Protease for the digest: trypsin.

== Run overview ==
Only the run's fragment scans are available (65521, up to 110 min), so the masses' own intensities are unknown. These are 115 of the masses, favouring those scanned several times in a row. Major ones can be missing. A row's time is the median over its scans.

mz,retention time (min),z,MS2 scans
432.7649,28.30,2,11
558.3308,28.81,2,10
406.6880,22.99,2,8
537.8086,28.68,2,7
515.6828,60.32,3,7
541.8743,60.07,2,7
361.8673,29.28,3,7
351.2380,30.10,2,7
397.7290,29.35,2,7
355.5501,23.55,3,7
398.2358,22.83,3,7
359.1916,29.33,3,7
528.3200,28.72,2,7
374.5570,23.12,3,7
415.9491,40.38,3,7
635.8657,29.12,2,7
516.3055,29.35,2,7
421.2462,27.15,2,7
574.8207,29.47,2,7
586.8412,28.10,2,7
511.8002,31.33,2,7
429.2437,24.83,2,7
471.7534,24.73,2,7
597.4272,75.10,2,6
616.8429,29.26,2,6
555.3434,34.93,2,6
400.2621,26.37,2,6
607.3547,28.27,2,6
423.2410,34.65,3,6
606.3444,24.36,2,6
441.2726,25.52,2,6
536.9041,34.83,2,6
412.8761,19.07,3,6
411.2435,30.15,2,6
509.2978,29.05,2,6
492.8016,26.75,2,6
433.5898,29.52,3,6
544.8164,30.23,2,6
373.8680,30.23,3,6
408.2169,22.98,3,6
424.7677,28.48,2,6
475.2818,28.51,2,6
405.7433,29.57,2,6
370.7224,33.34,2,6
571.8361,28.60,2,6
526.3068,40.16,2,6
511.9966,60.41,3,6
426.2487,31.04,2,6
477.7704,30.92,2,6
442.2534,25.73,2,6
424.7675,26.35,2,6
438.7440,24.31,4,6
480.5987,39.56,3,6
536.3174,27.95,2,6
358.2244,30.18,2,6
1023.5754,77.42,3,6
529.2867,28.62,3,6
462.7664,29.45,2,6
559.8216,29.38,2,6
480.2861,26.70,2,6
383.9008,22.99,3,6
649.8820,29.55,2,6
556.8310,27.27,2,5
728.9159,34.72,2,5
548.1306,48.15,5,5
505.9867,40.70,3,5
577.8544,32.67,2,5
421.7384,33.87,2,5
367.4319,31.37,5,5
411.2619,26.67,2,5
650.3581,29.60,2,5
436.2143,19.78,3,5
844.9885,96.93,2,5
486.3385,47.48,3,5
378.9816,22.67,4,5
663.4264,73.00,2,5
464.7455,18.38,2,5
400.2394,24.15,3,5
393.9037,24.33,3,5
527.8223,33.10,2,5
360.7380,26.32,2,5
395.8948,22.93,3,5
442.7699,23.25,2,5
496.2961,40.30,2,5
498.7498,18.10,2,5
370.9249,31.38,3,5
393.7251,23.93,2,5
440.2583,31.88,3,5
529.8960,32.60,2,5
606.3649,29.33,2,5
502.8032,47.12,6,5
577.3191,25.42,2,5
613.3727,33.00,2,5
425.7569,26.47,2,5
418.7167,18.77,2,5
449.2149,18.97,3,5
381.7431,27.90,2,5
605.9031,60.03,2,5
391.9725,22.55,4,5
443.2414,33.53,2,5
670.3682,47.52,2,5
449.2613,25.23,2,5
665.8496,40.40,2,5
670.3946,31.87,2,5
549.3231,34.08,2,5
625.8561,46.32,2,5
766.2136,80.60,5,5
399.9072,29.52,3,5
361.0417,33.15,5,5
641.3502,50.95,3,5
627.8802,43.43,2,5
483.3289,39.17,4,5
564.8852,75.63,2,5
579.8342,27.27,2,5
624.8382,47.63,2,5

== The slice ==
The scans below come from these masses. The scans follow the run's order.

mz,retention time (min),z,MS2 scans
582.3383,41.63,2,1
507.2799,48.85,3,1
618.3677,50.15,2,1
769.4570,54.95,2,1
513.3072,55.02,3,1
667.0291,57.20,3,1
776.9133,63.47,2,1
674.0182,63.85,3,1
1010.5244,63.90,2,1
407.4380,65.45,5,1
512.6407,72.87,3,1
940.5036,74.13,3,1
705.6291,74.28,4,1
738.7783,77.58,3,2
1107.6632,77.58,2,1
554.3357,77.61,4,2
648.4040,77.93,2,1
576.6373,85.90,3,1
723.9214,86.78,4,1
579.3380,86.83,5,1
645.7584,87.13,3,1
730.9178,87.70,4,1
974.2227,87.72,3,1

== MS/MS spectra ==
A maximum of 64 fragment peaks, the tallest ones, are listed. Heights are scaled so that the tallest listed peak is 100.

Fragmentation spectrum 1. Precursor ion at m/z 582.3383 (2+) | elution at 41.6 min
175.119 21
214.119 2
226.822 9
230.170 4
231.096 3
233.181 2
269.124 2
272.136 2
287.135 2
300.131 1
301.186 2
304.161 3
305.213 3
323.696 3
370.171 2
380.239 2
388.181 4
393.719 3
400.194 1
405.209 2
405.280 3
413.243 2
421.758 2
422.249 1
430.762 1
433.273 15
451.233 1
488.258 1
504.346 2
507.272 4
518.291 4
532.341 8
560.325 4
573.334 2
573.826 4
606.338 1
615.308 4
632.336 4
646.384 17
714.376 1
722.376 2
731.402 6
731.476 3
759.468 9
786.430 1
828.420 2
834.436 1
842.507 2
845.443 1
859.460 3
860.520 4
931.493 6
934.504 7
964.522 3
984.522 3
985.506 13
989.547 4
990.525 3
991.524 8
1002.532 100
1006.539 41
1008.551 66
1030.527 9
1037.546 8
First choice: (+304.21)-QVNLTER
Posterior probability: 99%
Peak assignments: 175.119 is y1; 287.135 is y2-NH3; 304.161 is y2; 305.213 is cleaved tag; 388.181 is y3-NH3; 405.209 is y3; 405.280 is a1; 433.273 is b1; 504.346 is a2; 518.291 is y4; 532.341 is b2; 573.334 is precursor-H2O^2+; 573.826 is precursor-NH3^2+; 615.308 is y5-NH3; 632.336 is y5; 646.384 is b3; 714.376 is y6-NH3; 731.402 is y6; 731.476 is a4; 759.468 is b4; 842.507 is b5-H2O; 860.520 is b5

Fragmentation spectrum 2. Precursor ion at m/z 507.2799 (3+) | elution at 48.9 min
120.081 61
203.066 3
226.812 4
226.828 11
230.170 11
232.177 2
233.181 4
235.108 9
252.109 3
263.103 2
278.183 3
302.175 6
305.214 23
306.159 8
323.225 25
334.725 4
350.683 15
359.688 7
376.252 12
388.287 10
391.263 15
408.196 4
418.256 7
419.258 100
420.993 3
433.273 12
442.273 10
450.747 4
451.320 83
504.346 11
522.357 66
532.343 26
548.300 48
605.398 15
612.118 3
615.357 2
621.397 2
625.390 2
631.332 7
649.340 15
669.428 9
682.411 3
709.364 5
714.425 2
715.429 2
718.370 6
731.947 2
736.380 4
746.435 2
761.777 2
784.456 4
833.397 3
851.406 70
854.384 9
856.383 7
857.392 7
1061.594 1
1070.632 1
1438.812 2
First choice: (+304.21)-AGDTSDFAK(+304.21)
Posterior probability: 99%
Peak assignments: 120.081 is F immonium; 203.066 is int. SD; 235.108 is int. DF-CO; 263.103 is int. DF; 305.214 is cleaved tag; 376.252 is b1; 433.273 is b2; 451.320 is y1; 504.346 is y2-H2O; 522.357 is y2; 548.300 is b3; 631.332 is b4-H2O; 669.428 is y3; 718.370 is b5-H2O; 736.380 is b5; 784.456 is y4; 833.397 is b6-H2O; 851.406 is b6

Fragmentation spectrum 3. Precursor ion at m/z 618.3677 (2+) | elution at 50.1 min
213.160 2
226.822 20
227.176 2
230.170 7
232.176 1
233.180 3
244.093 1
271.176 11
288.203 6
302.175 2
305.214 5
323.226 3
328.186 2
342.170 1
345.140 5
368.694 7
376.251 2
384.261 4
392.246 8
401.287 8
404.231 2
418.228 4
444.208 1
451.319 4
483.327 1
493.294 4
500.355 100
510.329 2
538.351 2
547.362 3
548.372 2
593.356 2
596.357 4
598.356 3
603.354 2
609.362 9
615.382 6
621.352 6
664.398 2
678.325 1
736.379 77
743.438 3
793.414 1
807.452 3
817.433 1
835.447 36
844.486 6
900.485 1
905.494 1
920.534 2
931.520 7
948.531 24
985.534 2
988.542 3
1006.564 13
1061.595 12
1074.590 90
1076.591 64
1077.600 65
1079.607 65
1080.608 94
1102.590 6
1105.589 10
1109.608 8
First choice: (+304.21)-STQDVLIR
Posterior probability: 99%
Peak assignments: 271.176 is y2-NH3; 288.203 is y2; 305.214 is cleaved tag; 328.186 is int. DVL; 345.140 is int. TQD; 384.261 is y3-NH3; 392.246 is b1; 401.287 is y3; 444.208 is int. TQDV; 483.327 is y4-NH3; 493.294 is b2; 500.355 is y4; 593.356 is a3; 598.356 is y5-NH3; 609.362 is precursor-H2O^2+; 615.382 is y5; 621.352 is b3; 736.379 is b4; 743.438 is y6; 807.452 is a5; 817.433 is b5-H2O; 835.447 is b5; 844.486 is y7; 920.534 is a6; 948.531 is b6

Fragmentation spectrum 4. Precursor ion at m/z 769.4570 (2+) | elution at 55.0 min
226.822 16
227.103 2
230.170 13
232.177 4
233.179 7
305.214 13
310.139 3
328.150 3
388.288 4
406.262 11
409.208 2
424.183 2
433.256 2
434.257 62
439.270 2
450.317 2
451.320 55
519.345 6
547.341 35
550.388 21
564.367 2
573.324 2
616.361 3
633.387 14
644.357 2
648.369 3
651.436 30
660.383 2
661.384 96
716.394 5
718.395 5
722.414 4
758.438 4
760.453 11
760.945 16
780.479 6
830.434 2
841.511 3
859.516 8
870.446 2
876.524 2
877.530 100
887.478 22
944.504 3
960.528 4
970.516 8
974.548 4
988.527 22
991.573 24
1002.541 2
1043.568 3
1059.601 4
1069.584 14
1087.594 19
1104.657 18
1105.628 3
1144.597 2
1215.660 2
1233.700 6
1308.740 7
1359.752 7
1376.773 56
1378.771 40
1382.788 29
First choice: (+304.21)-ELNPETVK(+304.21)
Posterior probability: 99%
Peak assignments: 227.103 is int. PE; 305.214 is cleaved tag; 310.139 is int. PET-H2O; 328.150 is int. PET; 406.262 is a1; 434.257 is b1; 439.270 is y5^2+; 451.320 is y1; 519.345 is a2; 547.341 is b2; 550.388 is y2; 633.387 is a3; 644.357 is b3-NH3; 651.436 is y3; 661.384 is b3; 758.438 is b4; 760.453 is precursor-H2O^2+; 760.945 is precursor-NH3^2+; 780.479 is y4; 859.516 is y5-H2O; 870.446 is b5-NH3; 877.530 is y5; 887.478 is b5; 960.528 is a6; 970.516 is b6-H2O; 974.548 is y6-NH3; 988.527 is b6; 991.573 is y6; 1059.601 is a7; 1069.584 is b7-H2O; 1087.594 is b7; 1104.657 is y7

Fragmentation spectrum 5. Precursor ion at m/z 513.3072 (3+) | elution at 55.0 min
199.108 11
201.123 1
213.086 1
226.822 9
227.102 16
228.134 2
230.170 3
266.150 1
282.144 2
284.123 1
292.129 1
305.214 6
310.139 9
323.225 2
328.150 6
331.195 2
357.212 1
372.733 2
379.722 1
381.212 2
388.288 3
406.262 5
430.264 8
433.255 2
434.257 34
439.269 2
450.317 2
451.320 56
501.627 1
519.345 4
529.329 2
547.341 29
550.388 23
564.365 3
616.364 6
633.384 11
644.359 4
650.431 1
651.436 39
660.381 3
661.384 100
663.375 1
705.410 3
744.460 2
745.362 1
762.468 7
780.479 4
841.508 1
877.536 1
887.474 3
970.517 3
Same neutral mass as scan 4, at another charge and at about the same time. Recurring here: that scan's b3, b5, y1, y2, y3, y4, y5 and y5^2+.
First choice: (+304.21)-ELNPETVK(+304.21)
Posterior probability: 99%
Peak assignments: 199.108 is int. PE-CO; 201.123 is int. TV; 227.102 is int. PE; 228.134 is int. LN; 305.214 is cleaved tag; 310.139 is int. PET-H2O; 328.150 is int. PET; 331.195 is y6^3+; 406.262 is a1; 430.264 is y5-H2O^2+; 434.257 is b1; 439.269 is y5^2+; 451.320 is y1; 519.345 is a2; 529.329 is b2-H2O; 547.341 is b2; 550.388 is y2; 633.384 is a3; 644.359 is b3-NH3; 651.436 is y3; 661.384 is b3; 762.468 is y4-H2O; 780.479 is y4; 877.536 is y5; 887.474 is b5; 970.517 is b6-H2O

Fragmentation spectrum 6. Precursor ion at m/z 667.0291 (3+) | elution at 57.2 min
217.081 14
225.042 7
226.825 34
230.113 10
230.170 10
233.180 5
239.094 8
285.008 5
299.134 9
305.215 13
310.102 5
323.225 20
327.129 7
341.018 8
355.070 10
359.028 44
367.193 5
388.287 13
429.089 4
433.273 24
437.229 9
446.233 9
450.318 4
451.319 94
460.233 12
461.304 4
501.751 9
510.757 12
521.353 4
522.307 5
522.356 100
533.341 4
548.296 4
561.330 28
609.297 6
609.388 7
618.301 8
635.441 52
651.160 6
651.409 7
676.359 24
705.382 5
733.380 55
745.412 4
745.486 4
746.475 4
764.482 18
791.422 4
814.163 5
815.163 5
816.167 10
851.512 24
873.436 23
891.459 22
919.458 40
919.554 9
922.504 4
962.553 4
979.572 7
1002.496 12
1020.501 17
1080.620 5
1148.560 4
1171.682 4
First choice: (+304.21)-QQN(+0.98)GWTQSELAK(+304.21)
Posterior probability: 99%
Peak assignments: 217.081 is int. SE; 230.113 is int. TQ; 305.215 is cleaved tag; 433.273 is b1; 451.319 is y1; 522.356 is y2; 533.341 is a2; 561.330 is b2; 635.441 is y3; 676.359 is b3; 705.382 is a4; 733.380 is b4; 746.475 is y4-H2O; 764.482 is y4; 851.512 is y5; 891.459 is a5; 919.458 is b5; 962.553 is y6-NH3; 979.572 is y6; 1002.496 is b6-H2O; 1020.501 is b6; 1080.620 is y7; 1148.560 is b7

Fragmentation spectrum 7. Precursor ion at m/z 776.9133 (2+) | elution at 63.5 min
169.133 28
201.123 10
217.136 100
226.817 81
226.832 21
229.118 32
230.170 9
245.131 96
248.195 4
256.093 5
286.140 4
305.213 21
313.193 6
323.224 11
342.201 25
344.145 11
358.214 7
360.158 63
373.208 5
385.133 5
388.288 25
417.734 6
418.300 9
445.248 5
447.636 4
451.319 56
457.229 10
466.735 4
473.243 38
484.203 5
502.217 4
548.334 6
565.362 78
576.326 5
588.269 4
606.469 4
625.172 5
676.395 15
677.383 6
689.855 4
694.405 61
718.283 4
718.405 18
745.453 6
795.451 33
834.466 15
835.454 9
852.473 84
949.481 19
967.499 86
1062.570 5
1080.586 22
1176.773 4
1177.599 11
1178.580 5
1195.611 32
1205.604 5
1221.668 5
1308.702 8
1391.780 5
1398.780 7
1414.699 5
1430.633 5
First choice: IMIDLDGTENK(+304.21)
Posterior probability: 99%
Peak assignments: 201.123 is int. ID-CO; 217.136 is a2; 229.118 is int. ID; 245.131 is b2; 286.140 is int. LDG; 305.213 is cleaved tag; 342.201 is int. IDL; 344.145 is int. DLD; 358.214 is b3; 360.158 is int. MID; 417.734 is y5-H2O^2+; 445.248 is a4; 451.319 is y1; 457.229 is int. IDLD; 473.243 is b4; 548.334 is y2-NH3; 565.362 is y2; 676.395 is y3-H2O; 677.383 is y3-NH3; 694.405 is y3; 795.451 is y4; 834.466 is y5-H2O; 835.454 is y5-NH3; 852.473 is y5; 967.499 is y6; 1062.570 is y7-H2O; 1080.586 is y7; 1177.599 is y8-H2O; 1178.580 is y8-NH3; 1195.611 is y8; 1308.702 is y9

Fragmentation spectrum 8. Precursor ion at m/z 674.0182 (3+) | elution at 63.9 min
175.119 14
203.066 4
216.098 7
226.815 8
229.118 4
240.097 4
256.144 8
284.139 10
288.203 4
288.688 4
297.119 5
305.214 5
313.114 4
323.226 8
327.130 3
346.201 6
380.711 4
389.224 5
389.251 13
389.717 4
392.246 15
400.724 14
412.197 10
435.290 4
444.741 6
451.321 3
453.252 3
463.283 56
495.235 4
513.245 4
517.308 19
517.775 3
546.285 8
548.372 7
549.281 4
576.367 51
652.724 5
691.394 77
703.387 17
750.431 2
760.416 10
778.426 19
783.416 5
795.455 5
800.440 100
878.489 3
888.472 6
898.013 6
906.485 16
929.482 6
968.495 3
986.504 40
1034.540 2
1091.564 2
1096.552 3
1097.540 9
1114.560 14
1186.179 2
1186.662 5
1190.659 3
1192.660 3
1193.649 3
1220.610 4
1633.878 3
First choice: (+304.21)-SALDSQQGEPWQTIR
Posterior probability: 99%
Peak assignments: 175.119 is y1; 203.066 is int. DS; 216.098 is int. SQ; 229.118 is int. LD; 256.144 is int. PW-CO; 284.139 is int. PW; 288.203 is y2; 305.214 is cleaved tag; 389.251 is y3; 392.246 is b1; 400.724 is y6^2+; 412.197 is int. PWQ; 435.290 is a2; 463.283 is b2; 513.245 is int. PWQT; 517.308 is y4; 548.372 is a3; 576.367 is b3; 691.394 is b4; 703.387 is y5; 750.431 is a5; 760.416 is b5-H2O; 778.426 is b5; 783.416 is y6-NH3; 800.440 is y6; 878.489 is a6; 888.472 is b6-H2O; 906.485 is b6; 929.482 is y7; 968.495 is y8-H2O; 986.504 is y8; 1034.540 is b7; 1091.564 is b8; 1096.552 is y9-H2O; 1097.540 is y9-NH3; 1114.560 is y9; 1220.610 is b9

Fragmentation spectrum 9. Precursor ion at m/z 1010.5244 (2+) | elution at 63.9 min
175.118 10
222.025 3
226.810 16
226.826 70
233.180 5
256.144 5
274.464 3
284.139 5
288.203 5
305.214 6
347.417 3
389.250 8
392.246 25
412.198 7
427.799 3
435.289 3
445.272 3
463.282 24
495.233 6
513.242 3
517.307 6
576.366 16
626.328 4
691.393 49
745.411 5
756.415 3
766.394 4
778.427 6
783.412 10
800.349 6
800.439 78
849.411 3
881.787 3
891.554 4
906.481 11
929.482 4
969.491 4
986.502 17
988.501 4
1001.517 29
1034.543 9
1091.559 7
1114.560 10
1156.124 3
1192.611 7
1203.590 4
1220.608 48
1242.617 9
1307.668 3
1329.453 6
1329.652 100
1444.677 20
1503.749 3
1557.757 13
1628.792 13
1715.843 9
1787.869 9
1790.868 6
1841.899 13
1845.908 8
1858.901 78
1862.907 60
The same neutral mass as scan 8, in a different charge state and at about the same time. Shared peaks include that scan's y1, y2, y3, y4, y6, y7, y8 and y9.
First choice: (+304.21)-SALDSQQGEPWQTIR
Posterior probability: 99%
Peak assignments: 175.118 is y1; 256.144 is int. PW-CO; 284.139 is int. PW; 288.203 is y2; 305.214 is cleaved tag; 389.250 is y3; 392.246 is b1; 412.198 is int. PWQ; 435.289 is a2; 445.272 is b2-H2O; 463.282 is b2; 513.242 is int. PWQT; 517.307 is y4; 576.366 is b3; 626.328 is int. PWQTI; 691.393 is b4; 778.427 is b5; 783.412 is y6-NH3; 800.439 is y6; 906.481 is b6; 929.482 is y7; 986.502 is y8; 1001.517 is precursor-H2O^2+; 1034.543 is b7; 1091.559 is b8; 1114.560 is y9; 1192.611 is a9; 1220.608 is b9; 1242.617 is y10; 1329.652 is y11; 1444.677 is y12; 1503.749 is b11; 1557.757 is y13; 1628.792 is y14; 1845.908 is b14

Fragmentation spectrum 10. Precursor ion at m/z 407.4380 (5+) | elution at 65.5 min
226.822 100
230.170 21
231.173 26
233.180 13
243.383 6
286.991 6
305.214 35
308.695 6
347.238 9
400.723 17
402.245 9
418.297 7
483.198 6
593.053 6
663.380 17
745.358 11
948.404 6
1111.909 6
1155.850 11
First choice: unidentified

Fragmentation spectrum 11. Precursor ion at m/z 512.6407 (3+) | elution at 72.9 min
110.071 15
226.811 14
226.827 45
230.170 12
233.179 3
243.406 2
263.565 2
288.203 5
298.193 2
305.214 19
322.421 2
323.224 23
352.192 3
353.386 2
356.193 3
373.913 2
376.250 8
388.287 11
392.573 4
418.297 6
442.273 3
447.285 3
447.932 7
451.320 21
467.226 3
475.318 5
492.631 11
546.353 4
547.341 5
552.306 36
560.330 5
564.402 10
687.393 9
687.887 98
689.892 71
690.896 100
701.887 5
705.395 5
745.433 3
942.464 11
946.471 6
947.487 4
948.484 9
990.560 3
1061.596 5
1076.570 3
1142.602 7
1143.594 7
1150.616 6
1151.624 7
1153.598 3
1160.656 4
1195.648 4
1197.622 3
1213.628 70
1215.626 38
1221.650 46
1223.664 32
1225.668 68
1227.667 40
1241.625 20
First choice: none found

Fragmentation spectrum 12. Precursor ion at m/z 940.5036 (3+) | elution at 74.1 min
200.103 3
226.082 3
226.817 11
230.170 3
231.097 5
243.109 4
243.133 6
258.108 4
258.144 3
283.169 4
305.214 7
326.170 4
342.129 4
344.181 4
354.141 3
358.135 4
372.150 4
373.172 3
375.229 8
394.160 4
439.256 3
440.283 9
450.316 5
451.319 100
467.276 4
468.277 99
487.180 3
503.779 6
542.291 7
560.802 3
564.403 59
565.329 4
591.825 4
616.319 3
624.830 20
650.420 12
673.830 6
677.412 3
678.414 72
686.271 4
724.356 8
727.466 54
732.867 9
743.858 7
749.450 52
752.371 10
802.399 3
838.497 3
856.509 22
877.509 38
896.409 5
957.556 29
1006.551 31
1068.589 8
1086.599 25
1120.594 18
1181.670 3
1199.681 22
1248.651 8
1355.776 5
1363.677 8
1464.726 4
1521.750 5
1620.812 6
First choice: (+304.21)-YPIAQENQDTGVIETEYIK(+304.21)
Posterior probability: 99%
Peak assignments: 200.103 is int. AQ; 231.097 is int. ET; 243.109 is int. NQ; 243.133 is int. IE; 258.108 is int. QE; 258.144 is int. TGV; 305.214 is cleaved tag; 326.170 is int. IET-H2O; 344.181 is int. IET; 354.141 is int. QEN-H2O; 358.135 is int. NQD; 372.150 is int. QEN; 373.172 is int. DTGV; 394.160 is int. TEY; 440.283 is a1; 451.319 is y1; 468.277 is b1; 487.180 is int. ENQD; 564.403 is y2; 565.329 is b2; 650.420 is a3; 678.414 is b3; 727.466 is y3; 749.450 is b4; 838.497 is y4-H2O; 856.509 is y4; 877.509 is b5; 957.556 is y5; 1006.551 is b6; 1068.589 is y6-H2O; 1086.599 is y6; 1120.594 is b7; 1181.670 is y7-H2O; 1199.681 is y7; 1248.651 is b8; 1355.776 is y9; 1363.677 is b9; 1464.726 is b10; 1521.750 is b11; 1620.812 is b12

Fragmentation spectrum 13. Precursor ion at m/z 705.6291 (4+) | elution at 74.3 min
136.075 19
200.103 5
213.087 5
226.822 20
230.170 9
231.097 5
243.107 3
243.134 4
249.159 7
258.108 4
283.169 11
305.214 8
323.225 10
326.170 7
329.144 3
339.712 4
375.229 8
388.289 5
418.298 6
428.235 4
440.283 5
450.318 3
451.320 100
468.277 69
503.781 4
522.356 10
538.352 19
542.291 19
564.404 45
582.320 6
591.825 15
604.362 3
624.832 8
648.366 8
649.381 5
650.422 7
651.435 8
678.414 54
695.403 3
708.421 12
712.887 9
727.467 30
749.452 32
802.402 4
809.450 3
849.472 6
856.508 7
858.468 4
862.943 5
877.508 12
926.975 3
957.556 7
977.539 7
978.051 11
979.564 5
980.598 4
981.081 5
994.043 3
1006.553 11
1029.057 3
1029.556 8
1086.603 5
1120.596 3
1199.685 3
The same neutral mass as scan 12, at another charge and at about the same time. Shared peaks include scan 12's b7, y1, y2, y3, y4, y5, y6 and y7.
First choice: (+304.21)-YPIAQENQDTGVIETEYIK(+304.21)
Posterior probability: 99%
Peak assignments: 136.075 is Y immonium; 200.103 is int. AQ; 213.087 is int. ET-H2O; 231.097 is int. ET; 243.107 is int. NQ; 243.134 is int. IE; 258.108 is int. QE; 305.214 is cleaved tag; 329.144 is int. AQE; 440.283 is a1; 451.320 is y1; 468.277 is b1; 564.404 is y2; 650.422 is a3; 678.414 is b3; 727.467 is y3; 749.452 is b4; 856.508 is y4; 877.508 is b5; 957.556 is y5; 1006.553 is b6; 1086.603 is y6; 1120.596 is b7; 1199.685 is y7

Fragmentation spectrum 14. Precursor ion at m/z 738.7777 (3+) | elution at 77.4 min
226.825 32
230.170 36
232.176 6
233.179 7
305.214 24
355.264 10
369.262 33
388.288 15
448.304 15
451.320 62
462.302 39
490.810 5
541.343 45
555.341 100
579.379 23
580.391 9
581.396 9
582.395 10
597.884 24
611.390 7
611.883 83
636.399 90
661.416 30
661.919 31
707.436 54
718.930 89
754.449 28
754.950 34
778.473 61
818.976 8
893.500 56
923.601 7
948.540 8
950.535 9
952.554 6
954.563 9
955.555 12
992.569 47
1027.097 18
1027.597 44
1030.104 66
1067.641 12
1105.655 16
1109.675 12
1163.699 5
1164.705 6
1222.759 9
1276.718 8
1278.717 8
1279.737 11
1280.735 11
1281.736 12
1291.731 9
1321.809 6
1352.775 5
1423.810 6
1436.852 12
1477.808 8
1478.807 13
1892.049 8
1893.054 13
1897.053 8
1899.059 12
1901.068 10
First choice: (+304.21)-K(+304.21)WWIVDAAGQK(+304.21)
Posterior probability: 99%
Peak assignments: 305.214 is cleaved tag; 369.262 is b1^2+; 451.320 is y1; 462.302 is b2^2+; 555.341 is b3^2+; 579.379 is y2; 611.883 is b4^2+; 636.399 is y3; 661.416 is b5^2+; 661.919 is b5^2+ isotope; 707.436 is y4; 718.930 is b6^2+; 754.449 is b7^2+; 754.950 is b7^2+ isotope; 778.473 is y5; 893.500 is y6; 923.601 is b2; 992.569 is y7; 1105.655 is y8; 1109.675 is b3; 1222.759 is b4; 1291.731 is y9; 1436.852 is b6; 1477.808 is y10; 1478.807 is y10 isotope

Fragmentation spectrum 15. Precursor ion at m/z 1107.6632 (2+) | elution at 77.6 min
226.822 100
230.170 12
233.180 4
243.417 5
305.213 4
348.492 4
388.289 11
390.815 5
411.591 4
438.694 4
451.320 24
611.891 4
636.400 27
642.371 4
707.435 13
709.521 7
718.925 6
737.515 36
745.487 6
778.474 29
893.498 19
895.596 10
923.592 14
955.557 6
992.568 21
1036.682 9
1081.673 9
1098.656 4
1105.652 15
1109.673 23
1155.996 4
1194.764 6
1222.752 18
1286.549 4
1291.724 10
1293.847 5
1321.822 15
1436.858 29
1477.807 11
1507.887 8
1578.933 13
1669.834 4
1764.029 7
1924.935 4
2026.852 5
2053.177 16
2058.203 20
The same neutral mass as scan 14, at another charge and at about the same time. Recurring here: that scan's y3, y4, y5, y6, y7, y8, y9 and y10.
First choice: (+304.21)-K(+304.21)WWIVDAAGQK(+304.21)
Posterior probability: 99%
Peak assignments: 305.213 is cleaved tag; 451.320 is y1; 636.400 is y3; 707.435 is y4; 709.521 is a1; 718.925 is b6^2+; 737.515 is b1; 778.474 is y5; 893.498 is y6; 895.596 is a2; 923.592 is b2; 992.568 is y7; 1081.673 is a3; 1098.656 is precursor-H2O^2+; 1105.652 is y8; 1109.673 is b3; 1194.764 is a4; 1222.752 is b4; 1291.724 is y9; 1321.822 is b5; 1436.858 is b6; 1477.807 is y10; 1507.887 is b7; 1578.933 is b8

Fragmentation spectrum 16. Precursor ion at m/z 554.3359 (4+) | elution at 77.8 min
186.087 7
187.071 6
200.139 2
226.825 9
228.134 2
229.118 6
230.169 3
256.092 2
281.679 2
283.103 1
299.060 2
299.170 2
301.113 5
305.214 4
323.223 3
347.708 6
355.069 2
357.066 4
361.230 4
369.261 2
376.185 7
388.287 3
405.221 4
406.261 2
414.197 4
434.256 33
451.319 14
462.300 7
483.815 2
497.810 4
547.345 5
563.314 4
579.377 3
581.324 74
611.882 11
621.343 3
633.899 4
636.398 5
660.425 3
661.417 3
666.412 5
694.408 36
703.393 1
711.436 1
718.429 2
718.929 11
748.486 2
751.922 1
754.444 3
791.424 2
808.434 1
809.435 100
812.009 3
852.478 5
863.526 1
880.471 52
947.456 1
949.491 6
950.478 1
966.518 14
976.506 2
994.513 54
Same neutral mass as scan 15, in a different charge state and at about the same time. Shared peaks include that scan's b6^2+, y1 and y3.
First choice: (+304.21)-K(+304.21)WWIVDAAGQK(+304.21)
Posterior probability: 90%
Peak assignments: 281.679 is y2-NH3^2+; 305.214 is cleaved tag; 369.261 is b1^2+; 451.319 is y1; 462.300 is b2^2+; 579.377 is y2; 611.882 is b4^2+; 636.398 is y3; 661.417 is b5^2+; 718.929 is b6^2+; 754.444 is b7^2+

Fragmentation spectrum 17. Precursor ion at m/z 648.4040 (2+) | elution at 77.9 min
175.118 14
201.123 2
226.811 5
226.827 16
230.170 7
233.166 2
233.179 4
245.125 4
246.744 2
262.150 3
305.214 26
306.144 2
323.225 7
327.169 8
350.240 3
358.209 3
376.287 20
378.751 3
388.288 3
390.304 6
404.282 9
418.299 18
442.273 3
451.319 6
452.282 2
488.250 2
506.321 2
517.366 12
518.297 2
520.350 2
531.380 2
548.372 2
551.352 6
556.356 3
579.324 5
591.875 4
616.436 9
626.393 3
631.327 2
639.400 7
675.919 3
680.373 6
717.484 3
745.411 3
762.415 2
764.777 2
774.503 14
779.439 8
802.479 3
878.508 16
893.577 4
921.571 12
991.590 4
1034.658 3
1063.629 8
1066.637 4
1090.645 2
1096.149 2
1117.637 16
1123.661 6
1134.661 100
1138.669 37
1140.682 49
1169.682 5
First choice: (+304.21)-LVVTGFISR
Posterior probability: 99%
Peak assignments: 175.118 is y1; 245.125 is y2-NH3; 262.150 is y2; 305.214 is cleaved tag; 306.144 is int. TGF; 358.209 is y3-NH3; 390.304 is a1; 418.299 is b1; 517.366 is b2; 579.324 is y5; 616.436 is b3; 639.400 is precursor-H2O^2+; 680.373 is y6; 717.484 is b4; 762.415 is y7-NH3; 774.503 is b5; 779.439 is y7; 878.508 is y8; 893.577 is a6; 921.571 is b6; 1034.658 is b7

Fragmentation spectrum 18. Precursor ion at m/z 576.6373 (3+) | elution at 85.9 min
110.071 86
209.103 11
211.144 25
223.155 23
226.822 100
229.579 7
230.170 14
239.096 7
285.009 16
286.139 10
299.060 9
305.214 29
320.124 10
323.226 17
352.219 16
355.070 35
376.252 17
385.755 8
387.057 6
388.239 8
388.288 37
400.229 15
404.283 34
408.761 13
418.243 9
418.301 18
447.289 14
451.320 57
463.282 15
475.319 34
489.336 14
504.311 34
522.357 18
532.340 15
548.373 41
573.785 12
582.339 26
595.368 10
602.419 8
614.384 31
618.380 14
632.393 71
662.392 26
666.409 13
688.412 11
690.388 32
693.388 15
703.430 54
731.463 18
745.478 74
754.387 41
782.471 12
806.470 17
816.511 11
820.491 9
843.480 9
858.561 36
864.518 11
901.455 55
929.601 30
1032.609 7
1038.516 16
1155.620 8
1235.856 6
First choice: (+304.21)-AAGWHFGDFFLR
Posterior probability: 99%
Peak assignments: 110.071 is H immonium; 305.214 is cleaved tag; 320.124 is int. FGD; 376.252 is b1; 418.243 is y3-NH3; 447.289 is b2; 504.311 is b3; 573.785 is b8^2+; 582.339 is y4; 662.392 is a4; 690.388 is b4; 754.387 is y6; 901.455 is y7; 1038.516 is y8

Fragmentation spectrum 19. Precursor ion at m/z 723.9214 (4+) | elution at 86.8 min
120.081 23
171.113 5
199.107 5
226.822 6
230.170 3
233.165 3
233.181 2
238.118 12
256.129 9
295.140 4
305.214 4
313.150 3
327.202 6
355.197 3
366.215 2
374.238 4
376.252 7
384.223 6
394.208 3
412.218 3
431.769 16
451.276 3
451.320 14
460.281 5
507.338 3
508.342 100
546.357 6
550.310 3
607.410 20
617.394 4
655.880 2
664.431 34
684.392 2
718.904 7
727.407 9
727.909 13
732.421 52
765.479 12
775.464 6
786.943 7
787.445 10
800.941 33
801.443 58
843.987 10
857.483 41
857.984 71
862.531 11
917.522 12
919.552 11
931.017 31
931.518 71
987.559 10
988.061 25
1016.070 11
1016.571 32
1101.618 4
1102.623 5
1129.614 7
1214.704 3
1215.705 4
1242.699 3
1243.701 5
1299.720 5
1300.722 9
First choice: (+304.21)-AGLADPNRPIGSFLFLGPTGVGK(+304.21)
Posterior probability: 99%
Peak assignments: 120.081 is F immonium; 171.113 is int. GL; 199.107 is int. PT; 238.118 is int. GPT-H2O; 256.129 is int. GPT; 305.214 is cleaved tag; 313.150 is int. GPTG; 355.197 is int. PIGS; 374.238 is y5-H2O^2+; 376.252 is b1; 412.218 is int. PTGVG; 431.769 is y6^2+; 451.276 is y7-H2O^2+; 451.320 is y1; 460.281 is y7^2+; 508.342 is y2; 546.357 is b3; 550.310 is b8^2+; 607.410 is y3; 617.394 is b4; 664.431 is y4; 727.407 is b12^2+; 727.909 is b12^2+ isotope; 732.421 is b5; 765.479 is y5; 800.941 is b13^2+; 801.443 is b13^2+ isotope; 857.483 is b14^2+; 857.984 is b14^2+ isotope; 862.531 is y6; 919.552 is y7; 931.017 is b15^2+; 987.559 is b16^2+; 1016.070 is b17^2+

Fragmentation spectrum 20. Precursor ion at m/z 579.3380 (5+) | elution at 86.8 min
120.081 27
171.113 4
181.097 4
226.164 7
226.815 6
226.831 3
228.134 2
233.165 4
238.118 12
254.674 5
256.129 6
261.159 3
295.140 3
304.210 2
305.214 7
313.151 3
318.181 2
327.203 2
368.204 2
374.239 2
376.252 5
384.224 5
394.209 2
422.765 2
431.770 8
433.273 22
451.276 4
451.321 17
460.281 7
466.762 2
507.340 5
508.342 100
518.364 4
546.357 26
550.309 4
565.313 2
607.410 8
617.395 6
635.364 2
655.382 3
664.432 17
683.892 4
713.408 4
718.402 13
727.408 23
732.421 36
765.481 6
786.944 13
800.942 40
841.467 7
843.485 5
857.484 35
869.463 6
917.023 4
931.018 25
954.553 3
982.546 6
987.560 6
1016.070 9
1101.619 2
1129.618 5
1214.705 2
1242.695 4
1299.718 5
Same neutral mass as scan 19, at another charge and at about the same time. The peaks in common include scan 19's b17^2+, y1, y2, y3, y4, y5, y6^2+ and y7^2+.
First choice: (+304.21)-AGLADPNRPIGSFLFLGPTGVGK(+304.21)
Posterior probability: 99%
Peak assignments: 120.081 is F immonium; 171.113 is int. GL; 226.164 is y1^2+; 233.165 is int. FL-CO; 238.118 is int. GPT-H2O; 254.674 is y2^2+; 256.129 is int. GPT; 261.159 is int. FL; 304.210 is y3^2+; 305.214 is cleaved tag; 313.151 is int. GPTG; 318.181 is int. FLG; 368.204 is int. PNR; 374.239 is y5-H2O^2+; 376.252 is b1; 422.765 is y6-H2O^2+; 431.770 is y6^2+; 433.273 is b2; 451.276 is y7-H2O^2+; 451.321 is y1; 460.281 is y7^2+; 508.342 is y2; 518.364 is a3; 546.357 is b3; 550.309 is b8^2+; 607.410 is y3; 617.395 is b4; 635.364 is int. PNRPIG; 655.382 is b10^2+; 664.432 is y4; 683.892 is b11^2+; 718.402 is b12-H2O^2+; 727.408 is b12^2+; 732.421 is b5; 765.481 is y5; 800.942 is b13^2+; 857.484 is b14^2+; 931.018 is b15^2+; 987.560 is b16^2+; 1016.070 is b17^2+

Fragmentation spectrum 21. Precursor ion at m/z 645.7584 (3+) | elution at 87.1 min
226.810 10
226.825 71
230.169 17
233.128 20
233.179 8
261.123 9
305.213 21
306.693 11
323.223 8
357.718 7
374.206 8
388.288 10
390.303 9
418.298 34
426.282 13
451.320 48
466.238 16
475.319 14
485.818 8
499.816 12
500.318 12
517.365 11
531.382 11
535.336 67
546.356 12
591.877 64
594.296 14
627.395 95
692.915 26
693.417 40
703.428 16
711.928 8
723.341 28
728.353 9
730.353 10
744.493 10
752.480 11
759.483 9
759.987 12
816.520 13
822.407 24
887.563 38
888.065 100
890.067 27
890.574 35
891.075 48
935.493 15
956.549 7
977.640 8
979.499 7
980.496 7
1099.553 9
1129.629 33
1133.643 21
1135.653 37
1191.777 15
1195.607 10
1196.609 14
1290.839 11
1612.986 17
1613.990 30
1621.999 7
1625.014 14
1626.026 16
First choice: (+304.21)-LQVVTLLGSLRK(+304.21)
Posterior probability: 90%
Peak assignments: 305.213 is cleaved tag; 390.303 is a1; 418.298 is b1; 451.320 is y1; 546.356 is b2; 744.493 is b4; 759.483 is y11^2+; 759.987 is y11^2+ isotope; 977.640 is y6; 1191.777 is y8; 1290.839 is y9

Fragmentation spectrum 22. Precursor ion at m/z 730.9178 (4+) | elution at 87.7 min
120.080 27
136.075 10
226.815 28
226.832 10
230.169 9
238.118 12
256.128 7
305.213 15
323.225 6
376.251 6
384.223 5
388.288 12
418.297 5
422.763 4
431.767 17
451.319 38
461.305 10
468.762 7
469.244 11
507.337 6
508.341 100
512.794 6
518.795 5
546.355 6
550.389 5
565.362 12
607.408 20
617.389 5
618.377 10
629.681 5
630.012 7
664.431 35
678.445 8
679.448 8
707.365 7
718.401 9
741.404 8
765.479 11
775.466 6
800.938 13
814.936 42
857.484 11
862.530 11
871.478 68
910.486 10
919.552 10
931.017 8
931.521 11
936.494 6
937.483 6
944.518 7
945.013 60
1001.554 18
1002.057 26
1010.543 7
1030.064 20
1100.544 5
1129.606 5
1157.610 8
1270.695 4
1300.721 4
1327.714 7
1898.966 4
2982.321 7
Relative to scan 19, the neutral mass is about 27.99 Da heavier. Recurring here: that scan's y1, y2, y3, y4, y5, y6, y6^2+ and y7. Moved by the same mass, divided by the ion's charge: scan 19's b12^2+ to 741.404, b13^2+ to 814.936, b14^2+ to 871.478, b15^2+ to 945.013, b16^2+ to 1001.554.
First choice: (+304.21)-AGLADPNRPIGS(+27.99)FLFLGPTGVGK(+304.21)
Posterior probability: 80%
Peak assignments: 120.080 is F immonium; 238.118 is int. GPT-H2O; 256.128 is int. GPT; 305.213 is cleaved tag; 376.251 is b1; 422.763 is y6-H2O^2+; 431.767 is y6^2+; 451.319 is y1; 508.341 is y2; 546.355 is b3; 607.408 is y3; 617.389 is b4; 664.431 is y4; 741.404 is b12^2+; 765.479 is y5; 814.936 is b13^2+; 862.530 is y6; 871.478 is b14^2+; 919.552 is y7; 936.494 is b15-NH3^2+; 945.013 is b15^2+; 1001.554 is b16^2+; 1002.057 is b16^2+ isotope; 1030.064 is b17^2+

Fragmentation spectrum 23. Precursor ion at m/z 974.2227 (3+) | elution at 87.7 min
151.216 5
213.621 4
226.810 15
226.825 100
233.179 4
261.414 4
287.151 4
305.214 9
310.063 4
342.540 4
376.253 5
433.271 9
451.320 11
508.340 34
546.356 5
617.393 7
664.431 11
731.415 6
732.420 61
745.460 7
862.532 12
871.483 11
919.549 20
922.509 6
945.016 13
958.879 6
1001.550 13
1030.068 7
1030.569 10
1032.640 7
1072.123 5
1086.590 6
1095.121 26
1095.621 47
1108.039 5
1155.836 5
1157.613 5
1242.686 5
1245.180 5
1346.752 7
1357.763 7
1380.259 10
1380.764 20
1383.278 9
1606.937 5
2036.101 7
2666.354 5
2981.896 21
Compared with scan 19, this peptide measures about 27.99 Da heavier. Shared peaks include that scan's b3, b4, b5, y1, y2, y4, y6 and y7. Shifted by that mass, divided by the ion's charge: that scan's b14^2+ to 871.483, b15^2+ to 945.016, b16^2+ to 1001.550, b17^2+ to 1030.068.
First choice: (+304.21)-AGLADPNRPIGS(+27.99)FLFLGPTGVGK(+304.21)
Posterior probability: 75%
Peak assignments: 305.214 is cleaved tag; 376.253 is b1; 433.271 is b2; 451.320 is y1; 508.340 is y2; 546.356 is b3; 617.393 is b4; 664.431 is y4; 732.420 is b5; 862.532 is y6; 871.483 is b14^2+; 919.549 is y7; 945.016 is b15^2+; 1001.550 is b16^2+; 1030.068 is b17^2+; 1030.569 is b17^2+ isotope; 1032.640 is y8; 1095.121 is y18^2+; 1095.621 is y18^2+ isotope

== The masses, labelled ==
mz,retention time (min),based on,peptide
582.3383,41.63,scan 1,(+304.21)-QVNLTER
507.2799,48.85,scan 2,(+304.21)-AGDTSDFAK(+304.21)
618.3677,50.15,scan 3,(+304.21)-STQDVLIR
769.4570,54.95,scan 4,(+304.21)-ELNPETVK(+304.21)
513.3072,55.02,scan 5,(+304.21)-ELNPETVK(+304.21)
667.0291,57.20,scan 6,(+304.21)-QQN(+0.98)GWTQSELAK(+304.21)
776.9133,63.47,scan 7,IMIDLDGTENK(+304.21)
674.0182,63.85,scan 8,(+304.21)-SALDSQQGEPWQTIR
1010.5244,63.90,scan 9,(+304.21)-SALDSQQGEPWQTIR
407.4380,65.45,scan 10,unknown
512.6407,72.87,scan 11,unknown
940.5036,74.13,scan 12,(+304.21)-YPIAQENQDTGVIETEYIK(+304.21)
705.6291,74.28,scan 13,(+304.21)-YPIAQENQDTGVIETEYIK(+304.21)
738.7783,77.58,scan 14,(+304.21)-K(+304.21)WWIVDAAGQK(+304.21)
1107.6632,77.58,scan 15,(+304.21)-K(+304.21)WWIVDAAGQK(+304.21)
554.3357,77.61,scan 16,(+304.21)-K(+304.21)WWIVDAAGQK(+304.21)
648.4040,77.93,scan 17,(+304.21)-LVVTGFISR
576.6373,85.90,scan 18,(+304.21)-AAGWHFGDFFLR
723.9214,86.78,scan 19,(+304.21)-AGLADPNRPIGSFLFLGPTGVGK(+304.21)
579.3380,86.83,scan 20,(+304.21)-AGLADPNRPIGSFLFLGPTGVGK(+304.21)
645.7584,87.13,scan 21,(+304.21)-LQVVTLLGSLRK(+304.21)
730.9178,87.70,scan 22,(+304.21)-AGLADPNRPIGS(+27.99)FLFLGPTGVGK(+304.21) (uncertain)
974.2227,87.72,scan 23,(+304.21)-AGLADPNRPIGS(+27.99)FLFLGPTGVGK(+304.21) (uncertain)